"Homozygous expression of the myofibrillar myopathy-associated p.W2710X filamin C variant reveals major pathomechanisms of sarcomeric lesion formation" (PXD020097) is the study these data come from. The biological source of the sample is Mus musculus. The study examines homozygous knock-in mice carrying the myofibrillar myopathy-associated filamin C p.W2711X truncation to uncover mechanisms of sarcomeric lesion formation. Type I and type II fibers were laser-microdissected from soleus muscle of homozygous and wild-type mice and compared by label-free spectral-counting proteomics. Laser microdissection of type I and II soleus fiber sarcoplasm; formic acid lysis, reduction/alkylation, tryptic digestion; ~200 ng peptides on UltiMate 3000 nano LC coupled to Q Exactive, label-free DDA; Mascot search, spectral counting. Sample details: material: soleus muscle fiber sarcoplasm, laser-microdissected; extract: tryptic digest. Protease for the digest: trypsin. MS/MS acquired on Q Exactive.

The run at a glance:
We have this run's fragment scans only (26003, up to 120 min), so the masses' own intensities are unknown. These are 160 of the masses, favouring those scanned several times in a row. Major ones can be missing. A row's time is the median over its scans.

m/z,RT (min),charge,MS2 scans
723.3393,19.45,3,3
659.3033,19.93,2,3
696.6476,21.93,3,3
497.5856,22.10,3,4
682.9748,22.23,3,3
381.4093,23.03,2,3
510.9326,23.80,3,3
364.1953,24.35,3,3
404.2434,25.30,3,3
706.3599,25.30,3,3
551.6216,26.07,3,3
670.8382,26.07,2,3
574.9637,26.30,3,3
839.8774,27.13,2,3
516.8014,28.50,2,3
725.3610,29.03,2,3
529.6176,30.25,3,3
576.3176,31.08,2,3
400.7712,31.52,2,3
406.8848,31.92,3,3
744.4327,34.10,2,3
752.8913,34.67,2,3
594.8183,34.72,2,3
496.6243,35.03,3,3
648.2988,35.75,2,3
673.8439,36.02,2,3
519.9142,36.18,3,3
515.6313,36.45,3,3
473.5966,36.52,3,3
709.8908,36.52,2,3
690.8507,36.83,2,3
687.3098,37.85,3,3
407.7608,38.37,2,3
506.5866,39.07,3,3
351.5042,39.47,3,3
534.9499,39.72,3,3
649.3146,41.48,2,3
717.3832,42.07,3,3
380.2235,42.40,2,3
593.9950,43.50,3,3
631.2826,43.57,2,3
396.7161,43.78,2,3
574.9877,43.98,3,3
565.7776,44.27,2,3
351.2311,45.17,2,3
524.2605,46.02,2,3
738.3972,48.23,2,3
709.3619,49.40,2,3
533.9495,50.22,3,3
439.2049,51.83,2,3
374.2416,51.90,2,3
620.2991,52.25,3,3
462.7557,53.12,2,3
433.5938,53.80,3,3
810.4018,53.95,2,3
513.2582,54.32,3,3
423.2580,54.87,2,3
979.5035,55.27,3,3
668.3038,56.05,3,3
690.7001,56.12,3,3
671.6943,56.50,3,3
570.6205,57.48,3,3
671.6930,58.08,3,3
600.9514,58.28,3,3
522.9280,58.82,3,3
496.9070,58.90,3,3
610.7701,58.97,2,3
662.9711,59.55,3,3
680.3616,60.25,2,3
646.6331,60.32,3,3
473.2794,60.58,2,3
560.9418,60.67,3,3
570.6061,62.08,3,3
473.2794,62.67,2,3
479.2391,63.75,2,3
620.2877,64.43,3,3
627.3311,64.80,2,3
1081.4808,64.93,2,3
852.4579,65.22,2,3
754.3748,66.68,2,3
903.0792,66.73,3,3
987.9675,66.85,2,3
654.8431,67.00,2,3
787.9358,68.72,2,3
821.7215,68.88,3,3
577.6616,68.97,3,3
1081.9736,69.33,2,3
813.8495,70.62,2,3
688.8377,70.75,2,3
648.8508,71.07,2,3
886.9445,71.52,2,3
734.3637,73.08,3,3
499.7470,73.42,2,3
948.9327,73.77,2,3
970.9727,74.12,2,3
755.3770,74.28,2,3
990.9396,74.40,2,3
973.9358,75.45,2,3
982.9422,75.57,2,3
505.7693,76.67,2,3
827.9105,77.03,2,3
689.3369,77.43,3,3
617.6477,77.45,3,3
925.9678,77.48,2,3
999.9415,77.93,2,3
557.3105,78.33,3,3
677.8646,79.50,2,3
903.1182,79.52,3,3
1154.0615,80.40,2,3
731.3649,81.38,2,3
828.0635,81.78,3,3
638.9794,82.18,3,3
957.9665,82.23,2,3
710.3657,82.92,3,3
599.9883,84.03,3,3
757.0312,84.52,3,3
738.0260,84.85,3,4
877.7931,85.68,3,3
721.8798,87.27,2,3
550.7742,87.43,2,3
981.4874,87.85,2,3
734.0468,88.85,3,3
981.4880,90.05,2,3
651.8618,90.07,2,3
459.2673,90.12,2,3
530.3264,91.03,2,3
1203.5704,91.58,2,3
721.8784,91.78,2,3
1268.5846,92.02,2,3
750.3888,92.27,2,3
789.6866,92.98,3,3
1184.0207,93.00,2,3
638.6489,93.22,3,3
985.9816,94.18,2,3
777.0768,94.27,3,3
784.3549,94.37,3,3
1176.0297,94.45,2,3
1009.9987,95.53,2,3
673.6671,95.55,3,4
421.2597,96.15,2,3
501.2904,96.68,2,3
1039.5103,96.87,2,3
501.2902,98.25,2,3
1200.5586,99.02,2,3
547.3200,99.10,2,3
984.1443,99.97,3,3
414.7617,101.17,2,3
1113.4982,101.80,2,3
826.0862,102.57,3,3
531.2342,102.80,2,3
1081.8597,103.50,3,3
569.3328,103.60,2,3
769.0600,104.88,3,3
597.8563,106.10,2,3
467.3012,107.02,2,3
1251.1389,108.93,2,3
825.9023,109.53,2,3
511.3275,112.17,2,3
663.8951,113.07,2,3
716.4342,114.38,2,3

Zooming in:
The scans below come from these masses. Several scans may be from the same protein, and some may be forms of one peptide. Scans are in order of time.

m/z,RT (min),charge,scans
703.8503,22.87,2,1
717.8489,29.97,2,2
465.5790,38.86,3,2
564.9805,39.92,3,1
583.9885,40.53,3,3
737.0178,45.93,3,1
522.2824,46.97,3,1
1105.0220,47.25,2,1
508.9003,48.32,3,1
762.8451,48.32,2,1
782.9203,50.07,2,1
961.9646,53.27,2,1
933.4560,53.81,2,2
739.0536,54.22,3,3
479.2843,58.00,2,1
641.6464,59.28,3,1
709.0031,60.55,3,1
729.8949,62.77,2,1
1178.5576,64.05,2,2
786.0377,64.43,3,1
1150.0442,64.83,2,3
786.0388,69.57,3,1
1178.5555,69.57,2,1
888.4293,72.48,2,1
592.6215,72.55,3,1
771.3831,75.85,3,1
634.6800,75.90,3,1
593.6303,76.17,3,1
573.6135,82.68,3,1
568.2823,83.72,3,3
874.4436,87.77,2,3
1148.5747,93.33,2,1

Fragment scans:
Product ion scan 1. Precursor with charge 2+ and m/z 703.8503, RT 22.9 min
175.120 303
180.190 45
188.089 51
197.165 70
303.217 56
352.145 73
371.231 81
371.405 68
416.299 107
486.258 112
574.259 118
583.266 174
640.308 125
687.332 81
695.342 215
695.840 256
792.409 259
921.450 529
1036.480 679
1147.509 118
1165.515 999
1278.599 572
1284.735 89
Proposed sequence: KLEDEC(cam)SELKR, 0.99
Source protein: Myosin-7 (Myh7, Q91Z83)
Ion assignments: [(1165.515, "y9"), (1036.480, "y8"), (1278.599, "y10"), (921.450, "y7"), (175.120, "y1"), (792.409, "y6"), (695.840, "p-NH3^2+ M+1"), (695.342, "p-NH3^2+"), (583.266, "y9^2+"), (574.259, "y9-H2O^2+"), (1147.509, "y9-H2O"), (486.258, "b4"), (416.299, "y3"), (371.231, "b3"), (303.217, "y2")]

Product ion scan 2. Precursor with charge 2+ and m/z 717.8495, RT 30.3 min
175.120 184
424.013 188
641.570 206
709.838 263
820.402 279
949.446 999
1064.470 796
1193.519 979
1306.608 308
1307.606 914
Relative to scan 1, this peptide measures about 28.00 Da heavier. Recurring here: scan 1's y1. Shifted by that mass: that scan's y6 to 820.402, y7 to 949.446, y8 to 1064.470, y9 to 1193.519, y10 to 1306.608.
Proposed sequence: KLEDEC(cam)SELK(fo)R, 0.80 / KLEDEC(cam)S(fo)ELKR, 0.05
Source protein: Myosin-7 (Myh7, Q91Z83)
Ion assignments for the leading candidate: [(949.446, "y7"), (1193.519, "y9"), (1064.470, "y8"), (1306.608, "y10"), (820.402, "y6"), (175.120, "y1")]

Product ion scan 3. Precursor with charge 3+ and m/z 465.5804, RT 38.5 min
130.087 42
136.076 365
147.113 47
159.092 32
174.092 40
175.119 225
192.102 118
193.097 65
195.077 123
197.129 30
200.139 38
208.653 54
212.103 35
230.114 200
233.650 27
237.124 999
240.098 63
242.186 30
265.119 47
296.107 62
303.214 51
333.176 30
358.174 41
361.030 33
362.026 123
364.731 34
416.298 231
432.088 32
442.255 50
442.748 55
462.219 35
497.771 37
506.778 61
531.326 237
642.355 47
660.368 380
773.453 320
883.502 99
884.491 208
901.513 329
Proposed sequence: TYTQQLEDLKR, 0.99
Source protein: Myosin-7 (Myh7, Q91Z83)
Ion assignments: [(237.124, "a2"), (660.368, "y5"), (136.076, "Y immonium"), (901.513, "y7"), (773.453, "y6"), (531.326, "y4"), (416.298, "y3"), (175.119, "y1"), (884.491, "y7-NH3"), (230.114, "internal TQ"), (883.502, "y7-H2O"), (506.778, "y8-NH3^2+"), (442.748, "y7-NH3^2+"), (208.653, "y3^2+"), (303.214, "y2"), (442.255, "y7-H2O^2+"), (265.119, "b2"), (642.355, "y5-H2O"), (358.174, "internal TQQ"), (200.139, "y3-NH3^2+"), (212.103, "internal TQ-H2O"), (242.186, "internal LK")]

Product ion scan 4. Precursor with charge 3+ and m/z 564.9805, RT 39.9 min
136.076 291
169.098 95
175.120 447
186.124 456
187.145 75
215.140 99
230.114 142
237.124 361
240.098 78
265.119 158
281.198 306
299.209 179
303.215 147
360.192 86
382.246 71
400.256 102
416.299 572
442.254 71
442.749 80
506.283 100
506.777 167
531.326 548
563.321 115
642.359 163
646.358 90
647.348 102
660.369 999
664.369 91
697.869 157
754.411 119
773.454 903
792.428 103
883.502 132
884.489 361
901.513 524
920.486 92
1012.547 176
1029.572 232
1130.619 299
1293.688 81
Relative to scan 3, this peptide measures about 298.20 Da heavier. Recurring here: scan 3's y1, y2, y3, y4, y5, y6 and y7. Moved by the same mass: scan 3's b2 to 563.321 (b5 here).
Proposed sequence: GKLTYTQQLEDLKR, 0.99
Source protein: Myosin-7 (Myh7, Q91Z83)
Ion assignments: [(660.369, "y5"), (773.454, "y6"), (416.299, "y3"), (531.326, "y4"), (901.513, "y7"), (186.124, "b2"), (175.120, "y1"), (884.489, "y7-NH3"), (237.124, "internal TY-CO"), (281.198, "b3-H2O"), (1130.619, "y9"), (136.076, "Y immonium"), (1029.572, "y8"), (299.209, "b3"), (1012.547, "y8-NH3"), (506.777, "y8-NH3^2+"), (642.359, "y5-H2O"), (265.119, "internal TY"), (697.869, "y11^2+"), (303.215, "y2"), (230.114, "internal TQ"), (883.502, "y7-H2O"), (754.411, "y12^2+"), (563.321, "b5"), (792.428, "b7"), (647.348, "y10^2+"), (400.256, "b4"), (506.283, "y8-H2O^2+"), (215.140, "internal LT"), (169.098, "b2-NH3"), (920.486, "b8"), (664.369, "b6"), (646.358, "b6-H2O"), (1293.688, "y10"), (442.749, "y7-NH3^2+"), (187.145, "internal LT-CO"), (382.246, "b4-H2O"), (442.254, "y7-H2O^2+")]

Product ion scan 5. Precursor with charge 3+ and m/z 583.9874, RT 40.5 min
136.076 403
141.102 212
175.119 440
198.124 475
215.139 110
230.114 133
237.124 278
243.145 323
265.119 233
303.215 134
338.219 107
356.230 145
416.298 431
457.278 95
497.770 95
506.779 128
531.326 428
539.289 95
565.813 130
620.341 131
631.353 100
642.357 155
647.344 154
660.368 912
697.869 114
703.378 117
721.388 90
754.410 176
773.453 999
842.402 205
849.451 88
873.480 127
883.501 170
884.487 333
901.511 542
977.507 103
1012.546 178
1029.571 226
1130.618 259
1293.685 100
Compared with scan 4, this peptide measures about 57.02 Da heavier. Shared peaks include that scan's y6, y7, y8, y9, y10, y10^2+, y11^2+ and y12^2+. Shifted by that mass: that scan's b2 to 243.145, b3 to 356.230, b4 to 457.278, b5 to 620.341, b6 to 721.388.
Proposed sequence: (cam)-GKLTYTQQLEDLKR, 0.75 / something unlisted, 0.25
Source protein: Myosin-7 (Myh7, Q91Z83), if the peptide is right
Ion assignments: [(773.453, "y6"), (660.368, "y5"), (901.511, "y7"), (175.119, "y1"), (416.298, "y3"), (531.326, "y4"), (136.076, "Y immonium"), (884.487, "y7-NH3"), (243.145, "b2"), (237.124, "internal TY-CO"), (1130.618, "y9"), (265.119, "internal TY"), (1029.571, "y8"), (1012.546, "y8-NH3"), (754.410, "y12^2+"), (883.501, "y7-H2O"), (642.357, "y5-H2O"), (647.344, "y10^2+"), (356.230, "b3"), (303.215, "y2"), (230.114, "internal TQ"), (620.341, "b5"), (565.813, "y9^2+"), (506.779, "y8-NH3^2+"), (703.378, "b6-H2O"), (697.869, "y11^2+"), (215.139, "internal LT"), (338.219, "b3-H2O"), (977.507, "b8"), (1293.685, "y10"), (457.278, "b4"), (721.388, "b6"), (849.451, "b7")]

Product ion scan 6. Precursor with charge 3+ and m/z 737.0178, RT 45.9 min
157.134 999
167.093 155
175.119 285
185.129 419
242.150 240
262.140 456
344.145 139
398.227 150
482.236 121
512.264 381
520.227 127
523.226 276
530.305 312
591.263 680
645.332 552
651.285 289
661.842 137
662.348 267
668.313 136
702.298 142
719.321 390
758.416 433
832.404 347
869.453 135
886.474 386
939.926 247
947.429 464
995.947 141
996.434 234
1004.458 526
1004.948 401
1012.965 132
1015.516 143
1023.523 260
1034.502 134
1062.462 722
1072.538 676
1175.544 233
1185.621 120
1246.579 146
Proposed sequence: ALQEAH(cam)QQALDDLQAEEDK, 0.60 / ALQE(cam)AHQQALDDLQAEEDK, 0.10 / something unlisted, 0.30
Source protein: Myosin-7 (Myh7, Q91Z83) (or a close relative), if the peptide is right
Ion assignments for the leading candidate: [(157.134, "a2"), (1062.462, "y9"), (591.263, "y5"), (1004.458, "y17-NH3^2+"), (947.429, "y8"), (262.140, "y2"), (185.129, "b2"), (719.321, "y6"), (832.404, "y7"), (523.226, "internal QEAH(cam)"), (939.926, "y16-H2O^2+"), (242.150, "internal LQ"), (1175.544, "y10"), (1246.579, "y11"), (702.298, "y6-NH3"), (344.145, "internal LDD"), (1034.502, "b9"), (1012.965, "y17^2+"), (520.227, "y4"), (482.236, "b8^2+")]

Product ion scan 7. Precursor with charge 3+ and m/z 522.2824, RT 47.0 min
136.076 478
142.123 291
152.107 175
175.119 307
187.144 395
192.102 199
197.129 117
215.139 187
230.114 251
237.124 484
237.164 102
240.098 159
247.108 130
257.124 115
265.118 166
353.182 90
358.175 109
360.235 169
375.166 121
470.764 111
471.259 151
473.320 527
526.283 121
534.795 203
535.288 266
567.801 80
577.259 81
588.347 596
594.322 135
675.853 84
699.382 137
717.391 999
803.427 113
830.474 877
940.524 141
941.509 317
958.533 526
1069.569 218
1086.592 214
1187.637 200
Against scan 3, the neutral mass is about 170.11 Da heavier. Recurring here: that scan's y1. Shifted by that mass: that scan's y2 to 473.320 (y3 here), y5 to 830.474 (y6 here).
Proposed sequence: LTYTQQLEDLK(cam)R, 0.90
Source protein: Myosin-7 (Myh7, Q91Z83)
Ion assignments: [(717.391, "y5"), (830.474, "y6"), (588.347, "y4"), (473.320, "y3"), (958.533, "y7"), (237.124, "internal TY-CO"), (136.076, "Y immonium"), (187.144, "a2"), (941.509, "y7-NH3"), (175.119, "y1"), (535.288, "y8-NH3^2+"), (230.114, "internal TQ"), (1069.569, "y8-NH3"), (1086.592, "y8"), (534.795, "y8-H2O^2+"), (1187.637, "y9"), (215.139, "b2"), (360.235, "y2"), (265.118, "internal TY"), (471.259, "y7-NH3^2+"), (940.524, "y7-H2O"), (699.382, "y5-H2O"), (594.322, "y9^2+"), (247.108, "internal TY-H2O"), (197.129, "b2-H2O"), (257.124, "internal QQ"), (470.764, "y7-H2O^2+"), (358.175, "internal TQQ"), (237.164, "y3^2+"), (675.853, "y10^2+")]

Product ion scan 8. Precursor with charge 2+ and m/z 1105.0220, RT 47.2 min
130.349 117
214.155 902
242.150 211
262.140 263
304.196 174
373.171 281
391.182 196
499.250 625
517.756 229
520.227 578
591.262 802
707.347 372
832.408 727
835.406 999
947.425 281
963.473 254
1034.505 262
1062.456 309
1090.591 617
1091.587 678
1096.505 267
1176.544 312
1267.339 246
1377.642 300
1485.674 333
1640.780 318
Proposed sequence: (cam)-ALQEAHQQALDDLQAEEDK, 0.70 / something unlisted, 0.30
Source protein: Myosin-7 (Myh7, Q91Z83) (or a close relative), if the peptide is right
Ion assignments: [(835.406, "b7"), (214.155, "a2"), (591.262, "y5"), (832.408, "y7"), (499.250, "b4"), (520.227, "y4"), (707.347, "b6"), (1485.674, "y13-NH3"), (1062.456, "y9"), (1377.642, "b12"), (373.171, "y3-H2O"), (947.425, "y8"), (1096.505, "p-NH3^2+"), (262.140, "y2"), (1034.505, "b9"), (963.473, "b8"), (517.756, "b9^2+"), (242.150, "b2"), (391.182, "y3")]

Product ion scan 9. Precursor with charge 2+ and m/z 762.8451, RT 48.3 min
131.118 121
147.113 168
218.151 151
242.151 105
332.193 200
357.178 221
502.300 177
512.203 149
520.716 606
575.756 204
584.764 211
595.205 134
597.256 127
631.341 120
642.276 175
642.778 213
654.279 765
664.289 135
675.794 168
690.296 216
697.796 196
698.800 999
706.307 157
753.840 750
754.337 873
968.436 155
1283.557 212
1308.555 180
Proposed sequence: LQDAEEAVEAVNAK and a calcium ion in place of two protons (+37.947 Da), position not fixed by the fragments, 0.90
Source protein: Myosin-7 (Myh7, Q91Z83) (or a close relative)
Ion assignments: [(754.337, "p-NH3^2+"), (753.840, "p-H2O^2+"), (357.178, "b3"), (642.778, "y12^2+ M+1"), (1283.557, "y12"), (584.764, "y11^2+"), (575.756, "y11-H2O^2+"), (332.193, "y3"), (697.796, "y13-NH3^2+"), (502.300, "y5"), (642.276, "y12^2+"), (147.113, "y1"), (706.307, "y13^2+"), (968.436, "y9"), (218.151, "y2"), (631.341, "y6"), (242.151, "b2")]

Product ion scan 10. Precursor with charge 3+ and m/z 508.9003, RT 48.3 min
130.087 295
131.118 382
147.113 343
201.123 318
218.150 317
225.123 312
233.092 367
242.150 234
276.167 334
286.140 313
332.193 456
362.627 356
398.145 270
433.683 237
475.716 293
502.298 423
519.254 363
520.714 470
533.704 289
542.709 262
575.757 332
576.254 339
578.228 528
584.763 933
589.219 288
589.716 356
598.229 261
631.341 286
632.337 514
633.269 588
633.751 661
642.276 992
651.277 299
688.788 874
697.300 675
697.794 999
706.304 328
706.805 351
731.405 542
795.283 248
Same neutral mass as scan 9, in a different charge state and at about the same time. The peaks in common include that scan's y1, y2, y3, y5, y6, y11^2+, y12^2+ and y13^2+.
Proposed sequence: LQDAEEAVEAVNAK with a calcium ion in place of two protons (+37.947 Da); the site is not settled, 0.90
Source protein: Myosin-7 (Myh7, Q91Z83) (or a close relative)
Ion assignments: [(697.794, "y13-NH3^2+"), (642.276, "y12^2+"), (584.763, "y11^2+"), (697.300, "y13-H2O^2+"), (633.269, "y12-H2O^2+"), (332.193, "y3"), (502.298, "y5"), (706.805, "y13^2+ M+1"), (147.113, "y1"), (576.254, "y11-NH3^2+"), (575.757, "y11-H2O^2+"), (706.304, "y13^2+"), (201.123, "y2-NH3"), (218.150, "y2"), (225.123, "b2-NH3"), (130.087, "y1-NH3"), (475.716, "y9-H2O^2+"), (631.341, "y6"), (795.283, "b7"), (242.150, "b2")]

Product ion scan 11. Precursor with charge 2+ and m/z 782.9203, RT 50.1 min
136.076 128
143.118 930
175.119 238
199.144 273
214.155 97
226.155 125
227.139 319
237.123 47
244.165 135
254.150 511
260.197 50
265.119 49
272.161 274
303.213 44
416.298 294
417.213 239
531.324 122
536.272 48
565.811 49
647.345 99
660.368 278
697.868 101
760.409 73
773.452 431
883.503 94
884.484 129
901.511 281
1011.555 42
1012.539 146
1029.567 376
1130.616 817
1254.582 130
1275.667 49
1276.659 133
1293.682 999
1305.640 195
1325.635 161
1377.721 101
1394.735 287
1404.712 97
Compared with scan 4, the neutral mass is about 128.09 Da lighter. Recurring here: that scan's y5, y6, y7, y8, y9, y10, y10^2+ and y11^2+. Shifted by that mass: that scan's b4 to 272.161 (b2 here), b6 to 536.272 (b4 here).
Proposed sequence: (cam)-LTYTQQLEDLKR, 0.85 / something unlisted, 0.15
Source protein: Myosin-7 (Myh7, Q91Z83)
Ion assignments: [(1293.682, "y10"), (143.118, "a1"), (1130.616, "y9"), (254.150, "b2-H2O"), (773.452, "y6"), (1029.567, "y8"), (416.298, "y3"), (1394.735, "y11"), (901.511, "y7"), (660.368, "y5"), (272.161, "b2"), (417.213, "b3-H2O"), (175.119, "y1"), (1012.539, "y8-NH3"), (244.165, "a2"), (1276.659, "y10-NH3"), (884.484, "y7-NH3"), (136.076, "Y immonium"), (531.324, "y4"), (697.868, "y11^2+"), (647.345, "y10^2+"), (883.503, "y7-H2O"), (565.811, "y9^2+"), (265.119, "internal TY"), (1275.667, "y10-H2O"), (536.272, "b4"), (237.123, "internal TY-CO"), (303.213, "y2"), (1011.555, "y8-H2O")]

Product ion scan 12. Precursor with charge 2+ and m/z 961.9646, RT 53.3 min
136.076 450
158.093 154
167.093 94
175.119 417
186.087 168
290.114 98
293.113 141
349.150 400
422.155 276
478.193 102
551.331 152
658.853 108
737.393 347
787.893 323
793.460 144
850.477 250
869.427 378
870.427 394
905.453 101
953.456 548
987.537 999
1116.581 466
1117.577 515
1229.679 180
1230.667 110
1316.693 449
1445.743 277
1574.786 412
Proposed sequence: NAYEESLEHLE(cam)TFKR, 0.65 / NAYEESLEH(cam)LETFKR, 0.10 / something unlisted, 0.25
Source protein: Myosin-7 (Myh7, Q91Z83) (or a close relative), if the peptide is right
Ion assignments for the leading candidate: [(987.537, "y7"), (953.456, "p-NH3^2+"), (1117.577, "y8 M+1"), (1116.581, "y8"), (136.076, "Y immonium"), (1316.693, "y10"), (175.119, "y1"), (1574.786, "y12"), (349.150, "b3"), (869.427, "y13^2+"), (737.393, "y5"), (787.893, "y12^2+"), (1445.743, "y11"), (422.155, "internal YEE"), (850.477, "y6"), (186.087, "b2"), (158.093, "a2"), (551.331, "y4"), (293.113, "internal YE"), (658.853, "y10^2+"), (478.193, "b4")]

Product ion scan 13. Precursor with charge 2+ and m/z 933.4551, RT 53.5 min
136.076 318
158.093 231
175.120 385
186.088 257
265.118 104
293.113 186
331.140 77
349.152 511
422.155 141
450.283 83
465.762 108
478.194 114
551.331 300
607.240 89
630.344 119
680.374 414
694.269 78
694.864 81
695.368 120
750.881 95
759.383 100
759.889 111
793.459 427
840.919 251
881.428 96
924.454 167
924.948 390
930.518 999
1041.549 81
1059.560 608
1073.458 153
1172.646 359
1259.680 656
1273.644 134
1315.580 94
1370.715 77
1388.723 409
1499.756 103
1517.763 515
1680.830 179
Proposed sequence: NAYEESLEHLETFKR, 0.99
Source protein: Myosin-7 (Myh7, Q91Z83) (or a close relative)
Ion assignments: [(930.518, "y7"), (1259.680, "y10"), (1059.560, "y8"), (1517.763, "y12"), (349.152, "b3"), (793.459, "y6"), (680.374, "y5"), (1388.723, "y11"), (924.948, "p-NH3^2+"), (175.120, "y1"), (1172.646, "y9"), (136.076, "Y immonium"), (551.331, "y4"), (186.088, "b2"), (840.919, "y13^2+"), (158.093, "a2"), (293.113, "internal YE"), (1680.830, "y13"), (924.454, "p-H2O^2+"), (1073.458, "b9"), (422.155, "internal YEE"), (695.368, "y11^2+ M+1"), (630.344, "y10^2+"), (478.194, "b4"), (759.889, "y12^2+ M+1"), (465.762, "y7^2+"), (265.118, "internal YE-CO"), (1499.756, "y12-H2O"), (759.383, "y12^2+"), (1315.580, "b11"), (607.240, "b5"), (450.283, "y3"), (694.864, "y11^2+"), (1041.549, "y8-H2O"), (694.269, "b6"), (1370.715, "y11-H2O"), (331.140, "b3-H2O")]

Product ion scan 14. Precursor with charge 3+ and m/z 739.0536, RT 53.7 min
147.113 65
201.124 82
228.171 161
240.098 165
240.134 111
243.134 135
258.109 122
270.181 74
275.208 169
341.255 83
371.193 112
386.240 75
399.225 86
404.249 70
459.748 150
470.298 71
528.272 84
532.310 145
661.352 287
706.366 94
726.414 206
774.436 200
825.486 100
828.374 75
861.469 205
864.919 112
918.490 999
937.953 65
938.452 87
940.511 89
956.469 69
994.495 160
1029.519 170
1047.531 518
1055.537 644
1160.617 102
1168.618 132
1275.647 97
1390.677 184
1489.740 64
Proposed sequence: VKLEQQVDDLEGSLEQEKK, 0.99
Source protein: Myosin-7 (Myh7, Q91Z83) (or a close relative)
Ion assignments: [(918.490, "y8"), (1055.537, "b9"), (1047.531, "y9"), (661.352, "y5"), (726.414, "b6"), (861.469, "y7"), (774.436, "y6"), (1390.677, "y12"), (1029.519, "y9-H2O"), (275.208, "y2"), (240.098, "internal EQ-H2O"), (228.171, "b2"), (994.495, "y17^2+"), (459.748, "y8^2+"), (532.310, "y4"), (243.134, "internal LE"), (1168.618, "b10"), (258.109, "internal EQ"), (371.193, "internal LEQ"), (864.919, "y15-NH3^2+"), (1160.617, "y10"), (825.486, "b7"), (1275.647, "y11"), (940.511, "b8"), (938.452, "y16^2+ M+1"), (528.272, "b9^2+"), (341.255, "b3"), (201.124, "internal SL"), (386.240, "y3-H2O"), (470.298, "b4"), (404.249, "y3"), (937.953, "y16^2+"), (147.113, "y1"), (1489.740, "y13")]

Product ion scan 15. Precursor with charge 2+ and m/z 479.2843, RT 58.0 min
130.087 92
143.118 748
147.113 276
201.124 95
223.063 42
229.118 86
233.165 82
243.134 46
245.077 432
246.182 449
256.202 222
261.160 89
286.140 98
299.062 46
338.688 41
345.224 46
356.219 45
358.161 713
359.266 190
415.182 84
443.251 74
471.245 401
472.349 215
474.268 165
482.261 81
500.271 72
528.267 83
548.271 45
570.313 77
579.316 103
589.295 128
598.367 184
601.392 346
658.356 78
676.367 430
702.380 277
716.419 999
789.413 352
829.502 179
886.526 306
Proposed sequence: AGLDEIIVK, 0.99
Source protein: Myosin-7 (Myh7, Q91Z83)
Ion assignments: [(716.419, "y6"), (358.161, "internal LDE"), (246.182, "y2"), (471.245, "internal LDEI"), (601.392, "y5"), (886.526, "y8"), (147.113, "y1"), (472.349, "y4"), (359.266, "y3"), (829.502, "y7"), (286.140, "internal GLD"), (130.087, "y1-NH3"), (415.182, "internal GLDE"), (356.219, "internal EII")]

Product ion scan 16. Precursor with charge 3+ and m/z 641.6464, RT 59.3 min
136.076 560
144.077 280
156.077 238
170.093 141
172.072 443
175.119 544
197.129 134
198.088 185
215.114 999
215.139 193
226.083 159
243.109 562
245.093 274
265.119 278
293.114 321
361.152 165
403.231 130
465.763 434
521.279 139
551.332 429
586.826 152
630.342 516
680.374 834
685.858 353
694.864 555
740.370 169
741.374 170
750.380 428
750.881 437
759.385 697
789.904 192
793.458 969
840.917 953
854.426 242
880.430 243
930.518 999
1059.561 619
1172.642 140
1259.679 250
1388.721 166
Compared with scan 13, the neutral mass is about 57.02 Da heavier. Shared peaks include scan 13's y8, y9, y10, y10^2+, y11, y11^2+, y12^2+ and y13^2+. Moved by the same mass: scan 13's b2 to 243.109.
Proposed sequence: (cam)-NAYEESLEHLETFKR, 0.85 / something unlisted, 0.15
Source protein: Myosin-7 (Myh7, Q91Z83) (or a close relative)
Ion assignments: [(930.518, "y7"), (215.114, "a2"), (793.458, "y6"), (840.917, "y13^2+"), (680.374, "y5"), (759.385, "y12^2+"), (1059.561, "y8"), (243.109, "b2"), (136.076, "Y immonium"), (694.864, "y11^2+"), (175.119, "y1"), (630.342, "y10^2+"), (172.072, "b1"), (750.881, "y12-H2O^2+ M+1"), (465.763, "y7^2+"), (551.332, "y4"), (750.380, "y12-H2O^2+"), (685.858, "y11-H2O^2+"), (293.114, "internal YE"), (144.077, "a1"), (265.119, "internal YE-CO"), (1259.679, "y10"), (1388.721, "y11"), (226.083, "b2-NH3"), (586.826, "y9^2+"), (1172.642, "y9"), (521.279, "y8-H2O^2+")]

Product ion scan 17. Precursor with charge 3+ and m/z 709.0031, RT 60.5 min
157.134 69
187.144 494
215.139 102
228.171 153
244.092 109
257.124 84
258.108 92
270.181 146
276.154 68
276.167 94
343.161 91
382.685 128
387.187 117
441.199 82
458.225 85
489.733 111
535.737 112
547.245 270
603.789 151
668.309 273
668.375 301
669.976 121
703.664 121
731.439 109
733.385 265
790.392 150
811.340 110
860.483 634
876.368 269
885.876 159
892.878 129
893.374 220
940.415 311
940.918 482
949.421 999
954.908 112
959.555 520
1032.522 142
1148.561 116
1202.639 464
Relative to scan 14, the neutral mass is about 90.15 Da lighter. The peaks in common include scan 14's b2. Moved by the same mass, divided by the ion's charge: that scan's y16^2+ to 892.878 (y15^2+ here), y17^2+ to 949.421 (y16^2+ here).
Proposed sequence: VKLEQQVDDLEGSLEQEK + a calcium ion in place of two protons (+37.947 Da) (site open), 0.90
Source protein: Myosin-7 (Myh7, Q91Z83) (or a close relative)
Ion assignments: [(949.421, "y16^2+"), (940.918, "y16-H2O^2+ M+1"), (940.415, "y16-H2O^2+"), (668.309, "b11^2+"), (547.245, "b9^2+"), (893.374, "y15^2+ M+1"), (228.171, "b2"), (603.789, "b10^2+"), (790.392, "y7"), (1032.522, "y9"), (892.878, "y15^2+"), (382.685, "b6^2+"), (387.187, "y3-NH3"), (489.733, "b8^2+"), (258.108, "internal EQ"), (343.161, "internal QVD"), (458.225, "internal SLEQ"), (257.124, "internal QQ"), (276.154, "y2")]

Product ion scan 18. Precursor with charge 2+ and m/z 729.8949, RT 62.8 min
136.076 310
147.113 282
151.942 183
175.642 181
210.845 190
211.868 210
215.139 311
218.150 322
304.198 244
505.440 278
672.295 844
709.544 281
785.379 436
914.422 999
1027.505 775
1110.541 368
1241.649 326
Proposed sequence: (cam)-RDIDDLELTLAK, 0.60 / something unlisted, 0.40
Source protein: Myosin-7 (Myh7, Q91Z83), if the peptide is right
Ion assignments: [(914.422, "b7"), (672.295, "b5"), (1027.505, "b8"), (785.379, "b6"), (1110.541, "b9-H2O"), (218.150, "y2"), (215.139, "internal LT"), (147.113, "y1")]

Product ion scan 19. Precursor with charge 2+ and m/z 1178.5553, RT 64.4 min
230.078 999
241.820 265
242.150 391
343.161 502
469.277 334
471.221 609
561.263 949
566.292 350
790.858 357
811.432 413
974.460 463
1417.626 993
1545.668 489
Proposed sequence: NDLQLQVQAEQDNLADAE(cam)ER, 0.20 / NDLQLQVQAEQDNLADAEE(cam)R, 0.20 / something unlisted, 0.60
Source protein: Myosin-7 (Myh7, Q91Z83), if the peptide is right
Ion assignments for the leading candidate: [(230.078, "b2"), (1417.626, "y12"), (561.263, "y4"), (471.221, "b4"), (343.161, "b3"), (1545.668, "y13"), (974.460, "y8"), (811.432, "b7"), (242.150, "internal LQ"), (566.292, "b5-H2O"), (469.277, "internal QLQV")]

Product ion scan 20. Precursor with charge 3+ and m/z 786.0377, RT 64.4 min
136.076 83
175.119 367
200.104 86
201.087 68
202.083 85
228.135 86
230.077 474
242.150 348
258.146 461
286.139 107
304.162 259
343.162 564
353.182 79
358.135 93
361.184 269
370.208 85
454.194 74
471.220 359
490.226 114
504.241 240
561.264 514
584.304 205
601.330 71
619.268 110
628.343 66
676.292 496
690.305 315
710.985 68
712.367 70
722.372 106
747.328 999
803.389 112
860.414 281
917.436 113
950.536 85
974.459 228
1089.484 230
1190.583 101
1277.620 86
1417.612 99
Proposed sequence: NDLQLQVQAEQDNLADAEE(cam)R, 0.40 / NDLQLQVQAEQDNLADAE(cam)ER, 0.35 / something unlisted, 0.25
Source protein: Myosin-7 (Myh7, Q91Z83), if the peptide is right
Ion assignments for the leading candidate: [(747.328, "y6"), (343.162, "b3"), (561.264, "y4"), (676.292, "y5"), (230.077, "b2"), (175.119, "y1"), (471.220, "b4"), (242.150, "internal LQ"), (860.414, "y7"), (361.184, "y2"), (1089.484, "y9"), (974.459, "y8"), (584.304, "b5"), (490.226, "y3"), (1417.612, "y12"), (358.135, "internal QDN"), (228.135, "internal QV"), (200.104, "internal QA"), (202.083, "a2"), (370.208, "internal QLQ"), (454.194, "b4-NH3"), (712.367, "b6"), (201.087, "internal AE")]

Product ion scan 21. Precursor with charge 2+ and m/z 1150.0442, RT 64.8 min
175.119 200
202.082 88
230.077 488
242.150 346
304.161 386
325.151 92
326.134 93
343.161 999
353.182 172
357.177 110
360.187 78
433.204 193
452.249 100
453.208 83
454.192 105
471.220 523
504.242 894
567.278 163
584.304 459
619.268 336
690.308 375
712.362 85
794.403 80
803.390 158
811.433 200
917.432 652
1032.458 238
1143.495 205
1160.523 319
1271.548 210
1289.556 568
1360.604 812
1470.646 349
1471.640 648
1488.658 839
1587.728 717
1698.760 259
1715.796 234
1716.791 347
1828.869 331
Proposed sequence: NDLQLQVQAEQDNLADAEER, 0.99
Source protein: Myosin-7 (Myh7, Q91Z83)
Ion assignments: [(343.161, "b3"), (504.242, "y4"), (1488.658, "y13"), (1360.604, "y12"), (1587.728, "y14"), (917.432, "y8"), (1471.640, "y13-NH3"), (1289.556, "y11"), (471.220, "b4"), (230.077, "b2"), (584.304, "b5"), (304.161, "y2"), (690.308, "y6"), (1470.646, "y13-H2O"), (1716.791, "y15 M+1"), (242.150, "internal LQ"), (619.268, "y5"), (1828.869, "y16"), (1160.523, "y10"), (1698.760, "y15-NH3"), (1032.458, "y9"), (1715.796, "y15"), (1271.548, "y11-H2O"), (1143.495, "y10-NH3"), (175.119, "y1"), (811.433, "b7"), (433.204, "y3"), (567.278, "b5-NH3"), (803.390, "y7"), (357.177, "internal DLQ"), (454.192, "b4-NH3"), (326.134, "b3-NH3"), (325.151, "b3-H2O"), (202.082, "a2"), (712.362, "b6"), (453.208, "b4-H2O"), (794.403, "b7-NH3")]

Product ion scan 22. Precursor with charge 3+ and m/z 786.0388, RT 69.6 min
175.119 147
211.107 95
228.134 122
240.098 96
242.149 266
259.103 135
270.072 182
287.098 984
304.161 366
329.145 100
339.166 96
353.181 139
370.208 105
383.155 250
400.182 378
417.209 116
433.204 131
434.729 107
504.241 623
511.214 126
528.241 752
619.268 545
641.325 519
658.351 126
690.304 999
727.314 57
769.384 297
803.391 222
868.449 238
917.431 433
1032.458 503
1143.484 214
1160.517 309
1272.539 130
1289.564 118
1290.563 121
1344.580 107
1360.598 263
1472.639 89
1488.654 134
Relative to scan 21, the neutral mass is about 57.02 Da heavier. Shared peaks include scan 21's y6, y7, y8, y9, y10, y11, y12 and y13. Shifted by that mass: scan 21's b2 to 287.098, b3 to 400.182, b4 to 528.241, b5 to 641.325, b6 to 769.384.
Proposed sequence: (cam)-NDLQLQVQAEQDNLADAEER, 0.65 / ND(cam)LQLQVQAEQDNLADAEER, 0.05 / something unlisted, 0.30
Source protein: Myosin-7 (Myh7, Q91Z83), if the peptide is right
Ion assignments for the leading candidate: [(690.304, "y6"), (287.098, "b2"), (528.241, "b4"), (504.241, "y4"), (619.268, "y5"), (641.325, "b5"), (1032.458, "y9"), (917.431, "y8"), (400.182, "b3"), (304.161, "y2"), (1160.517, "y10"), (769.384, "b6"), (242.149, "internal LQ"), (1360.598, "y12"), (383.155, "b3-NH3"), (868.449, "b7"), (803.391, "y7"), (1143.484, "y10-NH3"), (270.072, "b2-NH3"), (175.119, "y1"), (259.103, "a2"), (1488.654, "y13"), (433.204, "y3"), (1272.539, "y11-NH3"), (511.214, "b4-NH3"), (228.134, "internal QV"), (1290.563, "y11 M+1"), (1289.564, "y11"), (370.208, "internal QLQ"), (329.145, "internal QAE")]

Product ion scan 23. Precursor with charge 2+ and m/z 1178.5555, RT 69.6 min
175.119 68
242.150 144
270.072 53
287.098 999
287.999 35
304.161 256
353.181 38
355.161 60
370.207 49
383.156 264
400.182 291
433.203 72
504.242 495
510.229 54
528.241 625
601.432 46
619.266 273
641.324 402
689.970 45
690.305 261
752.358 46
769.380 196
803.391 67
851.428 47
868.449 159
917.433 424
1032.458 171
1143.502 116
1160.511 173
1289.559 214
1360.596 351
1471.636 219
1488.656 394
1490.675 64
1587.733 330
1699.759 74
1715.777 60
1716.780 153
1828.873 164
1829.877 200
Proposed sequence: (cam)-NDLQLQVQAEQDNLADAEER, 0.50 / ND(cam)LQLQVQAEQDNLADAEER, 0.15 / something unlisted, 0.35
Source protein: Myosin-7 (Myh7, Q91Z83), if the peptide is right
Ion assignments for the leading candidate: [(287.098, "b2"), (528.241, "b4"), (504.242, "y4"), (917.433, "y8"), (641.324, "b5"), (1488.656, "y13"), (1360.596, "y12"), (1587.733, "y14"), (400.182, "b3"), (619.266, "y5"), (383.156, "b3-NH3"), (690.305, "y6"), (304.161, "y2"), (1471.636, "y13-NH3"), (1289.559, "y11"), (1829.877, "y16 M+1"), (769.380, "b6"), (1160.511, "y10"), (1032.458, "y9"), (1828.873, "y16"), (868.449, "b7"), (242.150, "internal LQ"), (433.203, "y3"), (175.119, "y1"), (803.391, "y7"), (1715.777, "y15"), (510.229, "b4-H2O"), (270.072, "b2-NH3"), (370.207, "internal QLQ"), (851.428, "b7-NH3"), (752.358, "b6-NH3")]

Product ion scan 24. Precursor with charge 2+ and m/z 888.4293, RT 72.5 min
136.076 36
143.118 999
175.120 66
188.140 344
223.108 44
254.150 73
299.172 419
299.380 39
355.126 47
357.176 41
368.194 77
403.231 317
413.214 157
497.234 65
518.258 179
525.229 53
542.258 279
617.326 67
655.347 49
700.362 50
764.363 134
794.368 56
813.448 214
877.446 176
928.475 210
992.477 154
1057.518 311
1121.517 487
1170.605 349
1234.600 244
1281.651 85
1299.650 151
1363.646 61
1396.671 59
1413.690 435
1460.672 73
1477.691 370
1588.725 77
Proposed sequence: (cam)-LQNEIEDLM(ox)VDVER, 0.65 / something unlisted, 0.35
Source protein: Myosin-7 (Myh7, Q91Z83) (or a close relative), if the peptide is right
Ion assignments: [(143.118, "a1"), (1121.517, "y9"), (1413.690, "y12-CH4SO"), (299.172, "b2"), (1477.691, "y12"), (1170.605, "y10-CH4SO"), (403.231, "y3"), (1057.518, "y9-CH4SO"), (542.258, "b4"), (1234.600, "y10"), (813.448, "y7-CH4SO"), (928.475, "y8-CH4SO"), (518.258, "y4"), (877.446, "y7"), (413.214, "b3"), (992.477, "y8"), (1299.650, "y11-CH4SO"), (764.363, "y6"), (1588.725, "y13-NH3"), (1460.672, "y12-NH3"), (617.326, "y5"), (175.120, "y1"), (1363.646, "y11"), (794.368, "y13-H2O^2+"), (525.229, "b4-NH3"), (700.362, "y6-CH4SO"), (655.347, "b5"), (357.176, "internal NEI")]

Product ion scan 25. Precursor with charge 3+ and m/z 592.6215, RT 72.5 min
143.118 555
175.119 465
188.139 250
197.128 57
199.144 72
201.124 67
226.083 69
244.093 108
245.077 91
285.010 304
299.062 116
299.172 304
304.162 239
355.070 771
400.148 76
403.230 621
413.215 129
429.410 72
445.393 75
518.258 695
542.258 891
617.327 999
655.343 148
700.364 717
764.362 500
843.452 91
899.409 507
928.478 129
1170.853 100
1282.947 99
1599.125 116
Proposed sequence: (cam)-LQNEIEDLM(ox)VDVER, 0.75 / something unlisted, 0.25
Source protein: Myosin-7 (Myh7, Q91Z83) (or a close relative), if the peptide is right
Ion assignments: [(617.327, "y5"), (542.258, "b4"), (700.364, "y6-CH4SO"), (518.258, "y4"), (403.230, "y3"), (143.118, "a1"), (899.409, "b7"), (764.362, "y6"), (175.119, "y1"), (299.172, "b2"), (304.162, "y2"), (655.343, "b5"), (413.215, "b3"), (928.478, "y8-CH4SO"), (244.093, "internal NE"), (245.077, "internal ED"), (226.083, "internal NE-H2O")]

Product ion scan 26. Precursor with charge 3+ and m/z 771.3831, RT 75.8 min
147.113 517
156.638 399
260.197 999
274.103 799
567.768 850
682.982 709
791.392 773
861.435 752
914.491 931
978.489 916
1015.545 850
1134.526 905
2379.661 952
Proposed sequence: (cam)-SEFKLELDDVTSNM(ox)EQIIK, 0.35 / something unlisted, 0.65
Source protein: Myosin-7 (Myh7, Q91Z83) (or a close relative), if the peptide is right
Ion assignments: [(260.197, "y2"), (914.491, "y8-CH4SO"), (978.489, "y8"), (1134.526, "b9"), (567.768, "b9^2+"), (1015.545, "y9-CH4SO"), (274.103, "b2"), (791.392, "b6"), (147.113, "y1")]

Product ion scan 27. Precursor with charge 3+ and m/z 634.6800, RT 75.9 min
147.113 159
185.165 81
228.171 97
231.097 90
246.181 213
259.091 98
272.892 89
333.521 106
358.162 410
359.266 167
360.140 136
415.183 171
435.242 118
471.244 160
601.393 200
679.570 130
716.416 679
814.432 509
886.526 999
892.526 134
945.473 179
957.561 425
Relative to scan 15, the neutral mass is about 944.46 Da heavier. Shared peaks include that scan's y1, y2, y3, y5, y6 and y8.
Proposed sequence: VKNLTEEMAGLDEIIVK, 0.99
Source protein: Myosin-7 (Myh7, Q91Z83)
Ion assignments: [(886.526, "y8"), (716.416, "y6"), (814.432, "b7"), (957.561, "y9"), (358.162, "internal LDE"), (246.181, "y2"), (601.393, "y5"), (945.473, "b8"), (415.183, "internal GLDE"), (359.266, "y3"), (471.244, "internal LDEI"), (147.113, "y1"), (360.140, "internal TEE"), (259.091, "internal EE"), (228.171, "b2"), (231.097, "internal TE")]

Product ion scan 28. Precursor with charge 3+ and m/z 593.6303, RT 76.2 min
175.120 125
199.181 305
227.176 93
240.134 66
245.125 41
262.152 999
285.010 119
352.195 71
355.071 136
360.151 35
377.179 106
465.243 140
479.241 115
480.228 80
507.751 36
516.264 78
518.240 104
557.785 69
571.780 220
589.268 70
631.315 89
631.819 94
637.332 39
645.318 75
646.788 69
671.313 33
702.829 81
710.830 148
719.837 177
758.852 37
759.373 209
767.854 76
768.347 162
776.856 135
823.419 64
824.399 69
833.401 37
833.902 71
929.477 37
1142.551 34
Proposed sequence: ILNPAAIPEGQFIDSR with a calcium ion in place of two protons (+37.947 Da) (unlocalised), 0.90
Source protein: Myosin-7 (Myh7, Q91Z83) (or a close relative)
Ion assignments: [(262.152, "y2"), (199.181, "a2"), (719.837, "y13^2+"), (768.347, "y14-NH3^2+"), (710.830, "y13-H2O^2+"), (776.856, "y14^2+"), (175.120, "y1"), (377.179, "y3"), (518.240, "y14^3+"), (227.176, "b2"), (480.228, "y13^3+"), (767.854, "y14-H2O^2+"), (833.902, "y15^2+ M+1"), (824.399, "y15-H2O^2+"), (240.134, "internal PAA"), (245.125, "y2-NH3"), (637.332, "y5"), (833.401, "y15^2+"), (360.151, "y3-NH3"), (1142.551, "b11"), (671.313, "y12^2+")]

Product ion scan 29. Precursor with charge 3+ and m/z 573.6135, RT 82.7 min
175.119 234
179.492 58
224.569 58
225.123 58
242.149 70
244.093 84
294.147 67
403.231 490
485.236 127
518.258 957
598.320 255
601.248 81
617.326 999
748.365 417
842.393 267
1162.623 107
Proposed sequence: LQNEIEDLM(ox)VDVER, 0.99
Source protein: Myosin-7 (Myh7, Q91Z83) (or a close relative)
Ion assignments: [(617.326, "y5"), (518.258, "y4"), (403.231, "y3"), (842.393, "b7"), (598.320, "b5"), (175.119, "y1"), (485.236, "b4"), (244.093, "internal NE"), (242.149, "b2"), (225.123, "b2-NH3")]

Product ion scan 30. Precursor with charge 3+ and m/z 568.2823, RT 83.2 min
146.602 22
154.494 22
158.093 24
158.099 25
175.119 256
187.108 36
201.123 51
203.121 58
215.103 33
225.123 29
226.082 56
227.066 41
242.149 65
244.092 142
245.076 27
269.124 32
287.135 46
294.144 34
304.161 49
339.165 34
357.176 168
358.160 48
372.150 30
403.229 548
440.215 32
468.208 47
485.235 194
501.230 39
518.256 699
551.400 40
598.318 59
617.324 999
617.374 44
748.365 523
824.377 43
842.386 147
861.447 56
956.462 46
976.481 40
Compared with scan 29, this peptide measures about 15.99 Da lighter. The peaks in common include that scan's b2, b4, b5, b7, y1, y3, y4 and y5.
Proposed sequence: LQNEIEDLMVDVER, 0.99
Source protein: Myosin-7 (Myh7, Q91Z83) (or a close relative)
Ion assignments: [(617.324, "y5"), (518.256, "y4"), (403.229, "y3"), (748.365, "y6"), (175.119, "y1"), (485.235, "b4"), (357.176, "internal NEI"), (842.386, "b7"), (244.092, "internal NE"), (242.149, "b2"), (598.318, "b5"), (226.082, "internal NE-H2O"), (861.447, "y7"), (304.161, "y2"), (358.160, "internal IED"), (468.208, "b4-NH3"), (287.135, "y2-NH3"), (824.377, "b7-H2O"), (227.066, "internal ED-H2O"), (976.481, "y8"), (501.230, "y4-NH3"), (187.108, "internal VD-CO"), (339.165, "b3-NH3"), (215.103, "internal VD"), (372.150, "internal QNE"), (225.123, "b2-NH3"), (245.076, "internal ED"), (158.093, "y1-NH3")]

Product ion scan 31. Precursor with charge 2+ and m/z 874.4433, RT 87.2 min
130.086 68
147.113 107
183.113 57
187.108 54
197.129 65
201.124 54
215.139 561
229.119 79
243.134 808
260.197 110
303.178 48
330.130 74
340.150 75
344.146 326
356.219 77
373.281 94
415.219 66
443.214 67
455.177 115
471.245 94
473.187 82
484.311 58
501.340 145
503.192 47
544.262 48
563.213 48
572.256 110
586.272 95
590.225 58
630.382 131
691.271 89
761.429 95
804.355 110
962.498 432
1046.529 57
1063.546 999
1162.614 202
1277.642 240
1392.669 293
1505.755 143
Proposed sequence: LELDDVTSNMEQIIK, 0.99
Source protein: Myosin-7 (Myh7, Q91Z83) (or a close relative)
Ion assignments: [(1063.546, "y9"), (243.134, "b2"), (215.139, "a2"), (962.498, "y8"), (344.146, "internal LDD"), (1392.669, "y12"), (1277.642, "y11"), (1162.614, "y10"), (501.340, "y4"), (1505.755, "y13"), (630.382, "y5"), (260.197, "y2"), (147.113, "y1"), (586.272, "b5"), (761.429, "y6"), (471.245, "b4"), (373.281, "y3"), (473.187, "internal ELDD"), (229.119, "internal LD"), (356.219, "b3"), (330.130, "internal DDV"), (130.086, "y1-NH3"), (443.214, "internal LDDV"), (484.311, "y4-NH3"), (1046.529, "y9-NH3"), (183.113, "internal VT-H2O"), (201.124, "internal VT"), (503.192, "internal NMEQ")]

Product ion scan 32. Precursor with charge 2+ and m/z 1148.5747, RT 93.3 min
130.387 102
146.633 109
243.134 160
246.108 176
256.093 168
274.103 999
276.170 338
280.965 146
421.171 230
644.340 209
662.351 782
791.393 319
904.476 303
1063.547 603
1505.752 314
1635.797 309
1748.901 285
Proposed sequence: (cam)-SEFKLELDDVTSNMEQIIK, 0.40 / something unlisted, 0.60
Source protein: Myosin-7 (Myh7, Q91Z83) (or a close relative), if the peptide is right
Ion assignments: [(274.103, "b2"), (662.351, "b5"), (1063.547, "y9"), (276.170, "internal FK"), (791.393, "b6"), (1505.752, "y13"), (904.476, "b7"), (421.171, "b3"), (644.340, "b5-H2O"), (246.108, "a2"), (256.093, "b2-H2O"), (243.134, "internal LE")]

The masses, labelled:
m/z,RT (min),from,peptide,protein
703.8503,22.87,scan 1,KLEDEC(cam)SELKR,Myh7
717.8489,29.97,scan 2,KLEDEC(cam)SELK(fo)R (site uncertain),Myh7
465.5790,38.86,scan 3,TYTQQLEDLKR,Myh7
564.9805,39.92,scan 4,GKLTYTQQLEDLKR,Myh7
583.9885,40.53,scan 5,(cam)-GKLTYTQQLEDLKR (uncertain),"Myh7, if the peptide is right"
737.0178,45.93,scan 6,ALQEAH(cam)QQALDDLQAEEDK (uncertain),"Myh7 (or a close relative), if the peptide is right"
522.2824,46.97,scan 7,LTYTQQLEDLK(cam)R,Myh7
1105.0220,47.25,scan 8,(cam)-ALQEAHQQALDDLQAEEDK (uncertain),"Myh7 (or a close relative), if the peptide is right"
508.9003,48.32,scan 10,"LQDAEEAVEAVNAK, carrying a calcium ion in place of two protons (+37.947 Da) at an undetermined site",Myh7 (or a close relative)
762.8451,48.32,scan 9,"LQDAEEAVEAVNAK, carrying a calcium ion in place of two protons (+37.947 Da) at an undetermined site",Myh7 (or a close relative)
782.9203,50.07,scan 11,(cam)-LTYTQQLEDLKR,Myh7
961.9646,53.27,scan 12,NAYEESLEHLE(cam)TFKR (uncertain),"Myh7 (or a close relative), if the peptide is right"
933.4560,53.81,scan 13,NAYEESLEHLETFKR,Myh7 (or a close relative)
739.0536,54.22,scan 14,VKLEQQVDDLEGSLEQEKK,Myh7 (or a close relative)
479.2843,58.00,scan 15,AGLDEIIVK,Myh7
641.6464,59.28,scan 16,(cam)-NAYEESLEHLETFKR,Myh7 (or a close relative)
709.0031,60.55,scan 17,VKLEQQVDDLEGSLEQEK + a calcium ion in place of two protons (+37.947 Da) (site open),Myh7 (or a close relative)
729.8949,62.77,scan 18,(cam)-RDIDDLELTLAK (uncertain),"Myh7, if the peptide is right"
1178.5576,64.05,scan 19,NDLQLQVQAEQDNLADAE(cam)ER (only a guess),"Myh7, if the peptide is right"
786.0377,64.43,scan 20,NDLQLQVQAEQDNLADAEE(cam)R (only a guess),"Myh7, if the peptide is right"
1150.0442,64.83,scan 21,NDLQLQVQAEQDNLADAEER,Myh7
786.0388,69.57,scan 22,(cam)-NDLQLQVQAEQDNLADAEER (uncertain),"Myh7, if the peptide is right"
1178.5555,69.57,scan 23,(cam)-NDLQLQVQAEQDNLADAEER (only a guess),"Myh7, if the peptide is right"
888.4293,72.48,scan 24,(cam)-LQNEIEDLM(ox)VDVER (uncertain),"Myh7 (or a close relative), if the peptide is right"
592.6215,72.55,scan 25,(cam)-LQNEIEDLM(ox)VDVER (uncertain),"Myh7 (or a close relative), if the peptide is right"
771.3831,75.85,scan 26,(cam)-SEFKLELDDVTSNM(ox)EQIIK (only a guess),"Myh7 (or a close relative), if the peptide is right"
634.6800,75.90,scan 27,VKNLTEEMAGLDEIIVK,Myh7
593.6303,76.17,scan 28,ILNPAAIPEGQFIDSR with a calcium ion in place of two protons (+37.947 Da) (unlocalised),Myh7 (or a close relative)
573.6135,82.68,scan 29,LQNEIEDLM(ox)VDVER,Myh7 (or a close relative)
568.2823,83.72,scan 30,LQNEIEDLMVDVER,Myh7 (or a close relative)
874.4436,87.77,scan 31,LELDDVTSNMEQIIK,Myh7 (or a close relative)
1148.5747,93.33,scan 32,(cam)-SEFKLELDDVTSNMEQIIK (only a guess),"Myh7 (or a close relative), if the peptide is right"

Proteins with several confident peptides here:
- Scans 1, 2, 3, 4, 7, 9, 10, 11, 13, 14, 15, 16, 17, 21, 27, 28, 29, 30 and 31: 14 peptides of Myosin-7 (Myh7, Q91Z83). These scans cover residues 724-739, 885-904, 942-952, 975-991, 1025-1043, 1226-1240, 1304-1317, 1397-1410, 1421-1434 and 1486-1500 of its 1935 residues. 7 of the peptides could also come from a close relative. Scans 5, 6, 8, 12, 18, 19, 20, 22, 23, 24, 25, 26 and 32 may belong here too.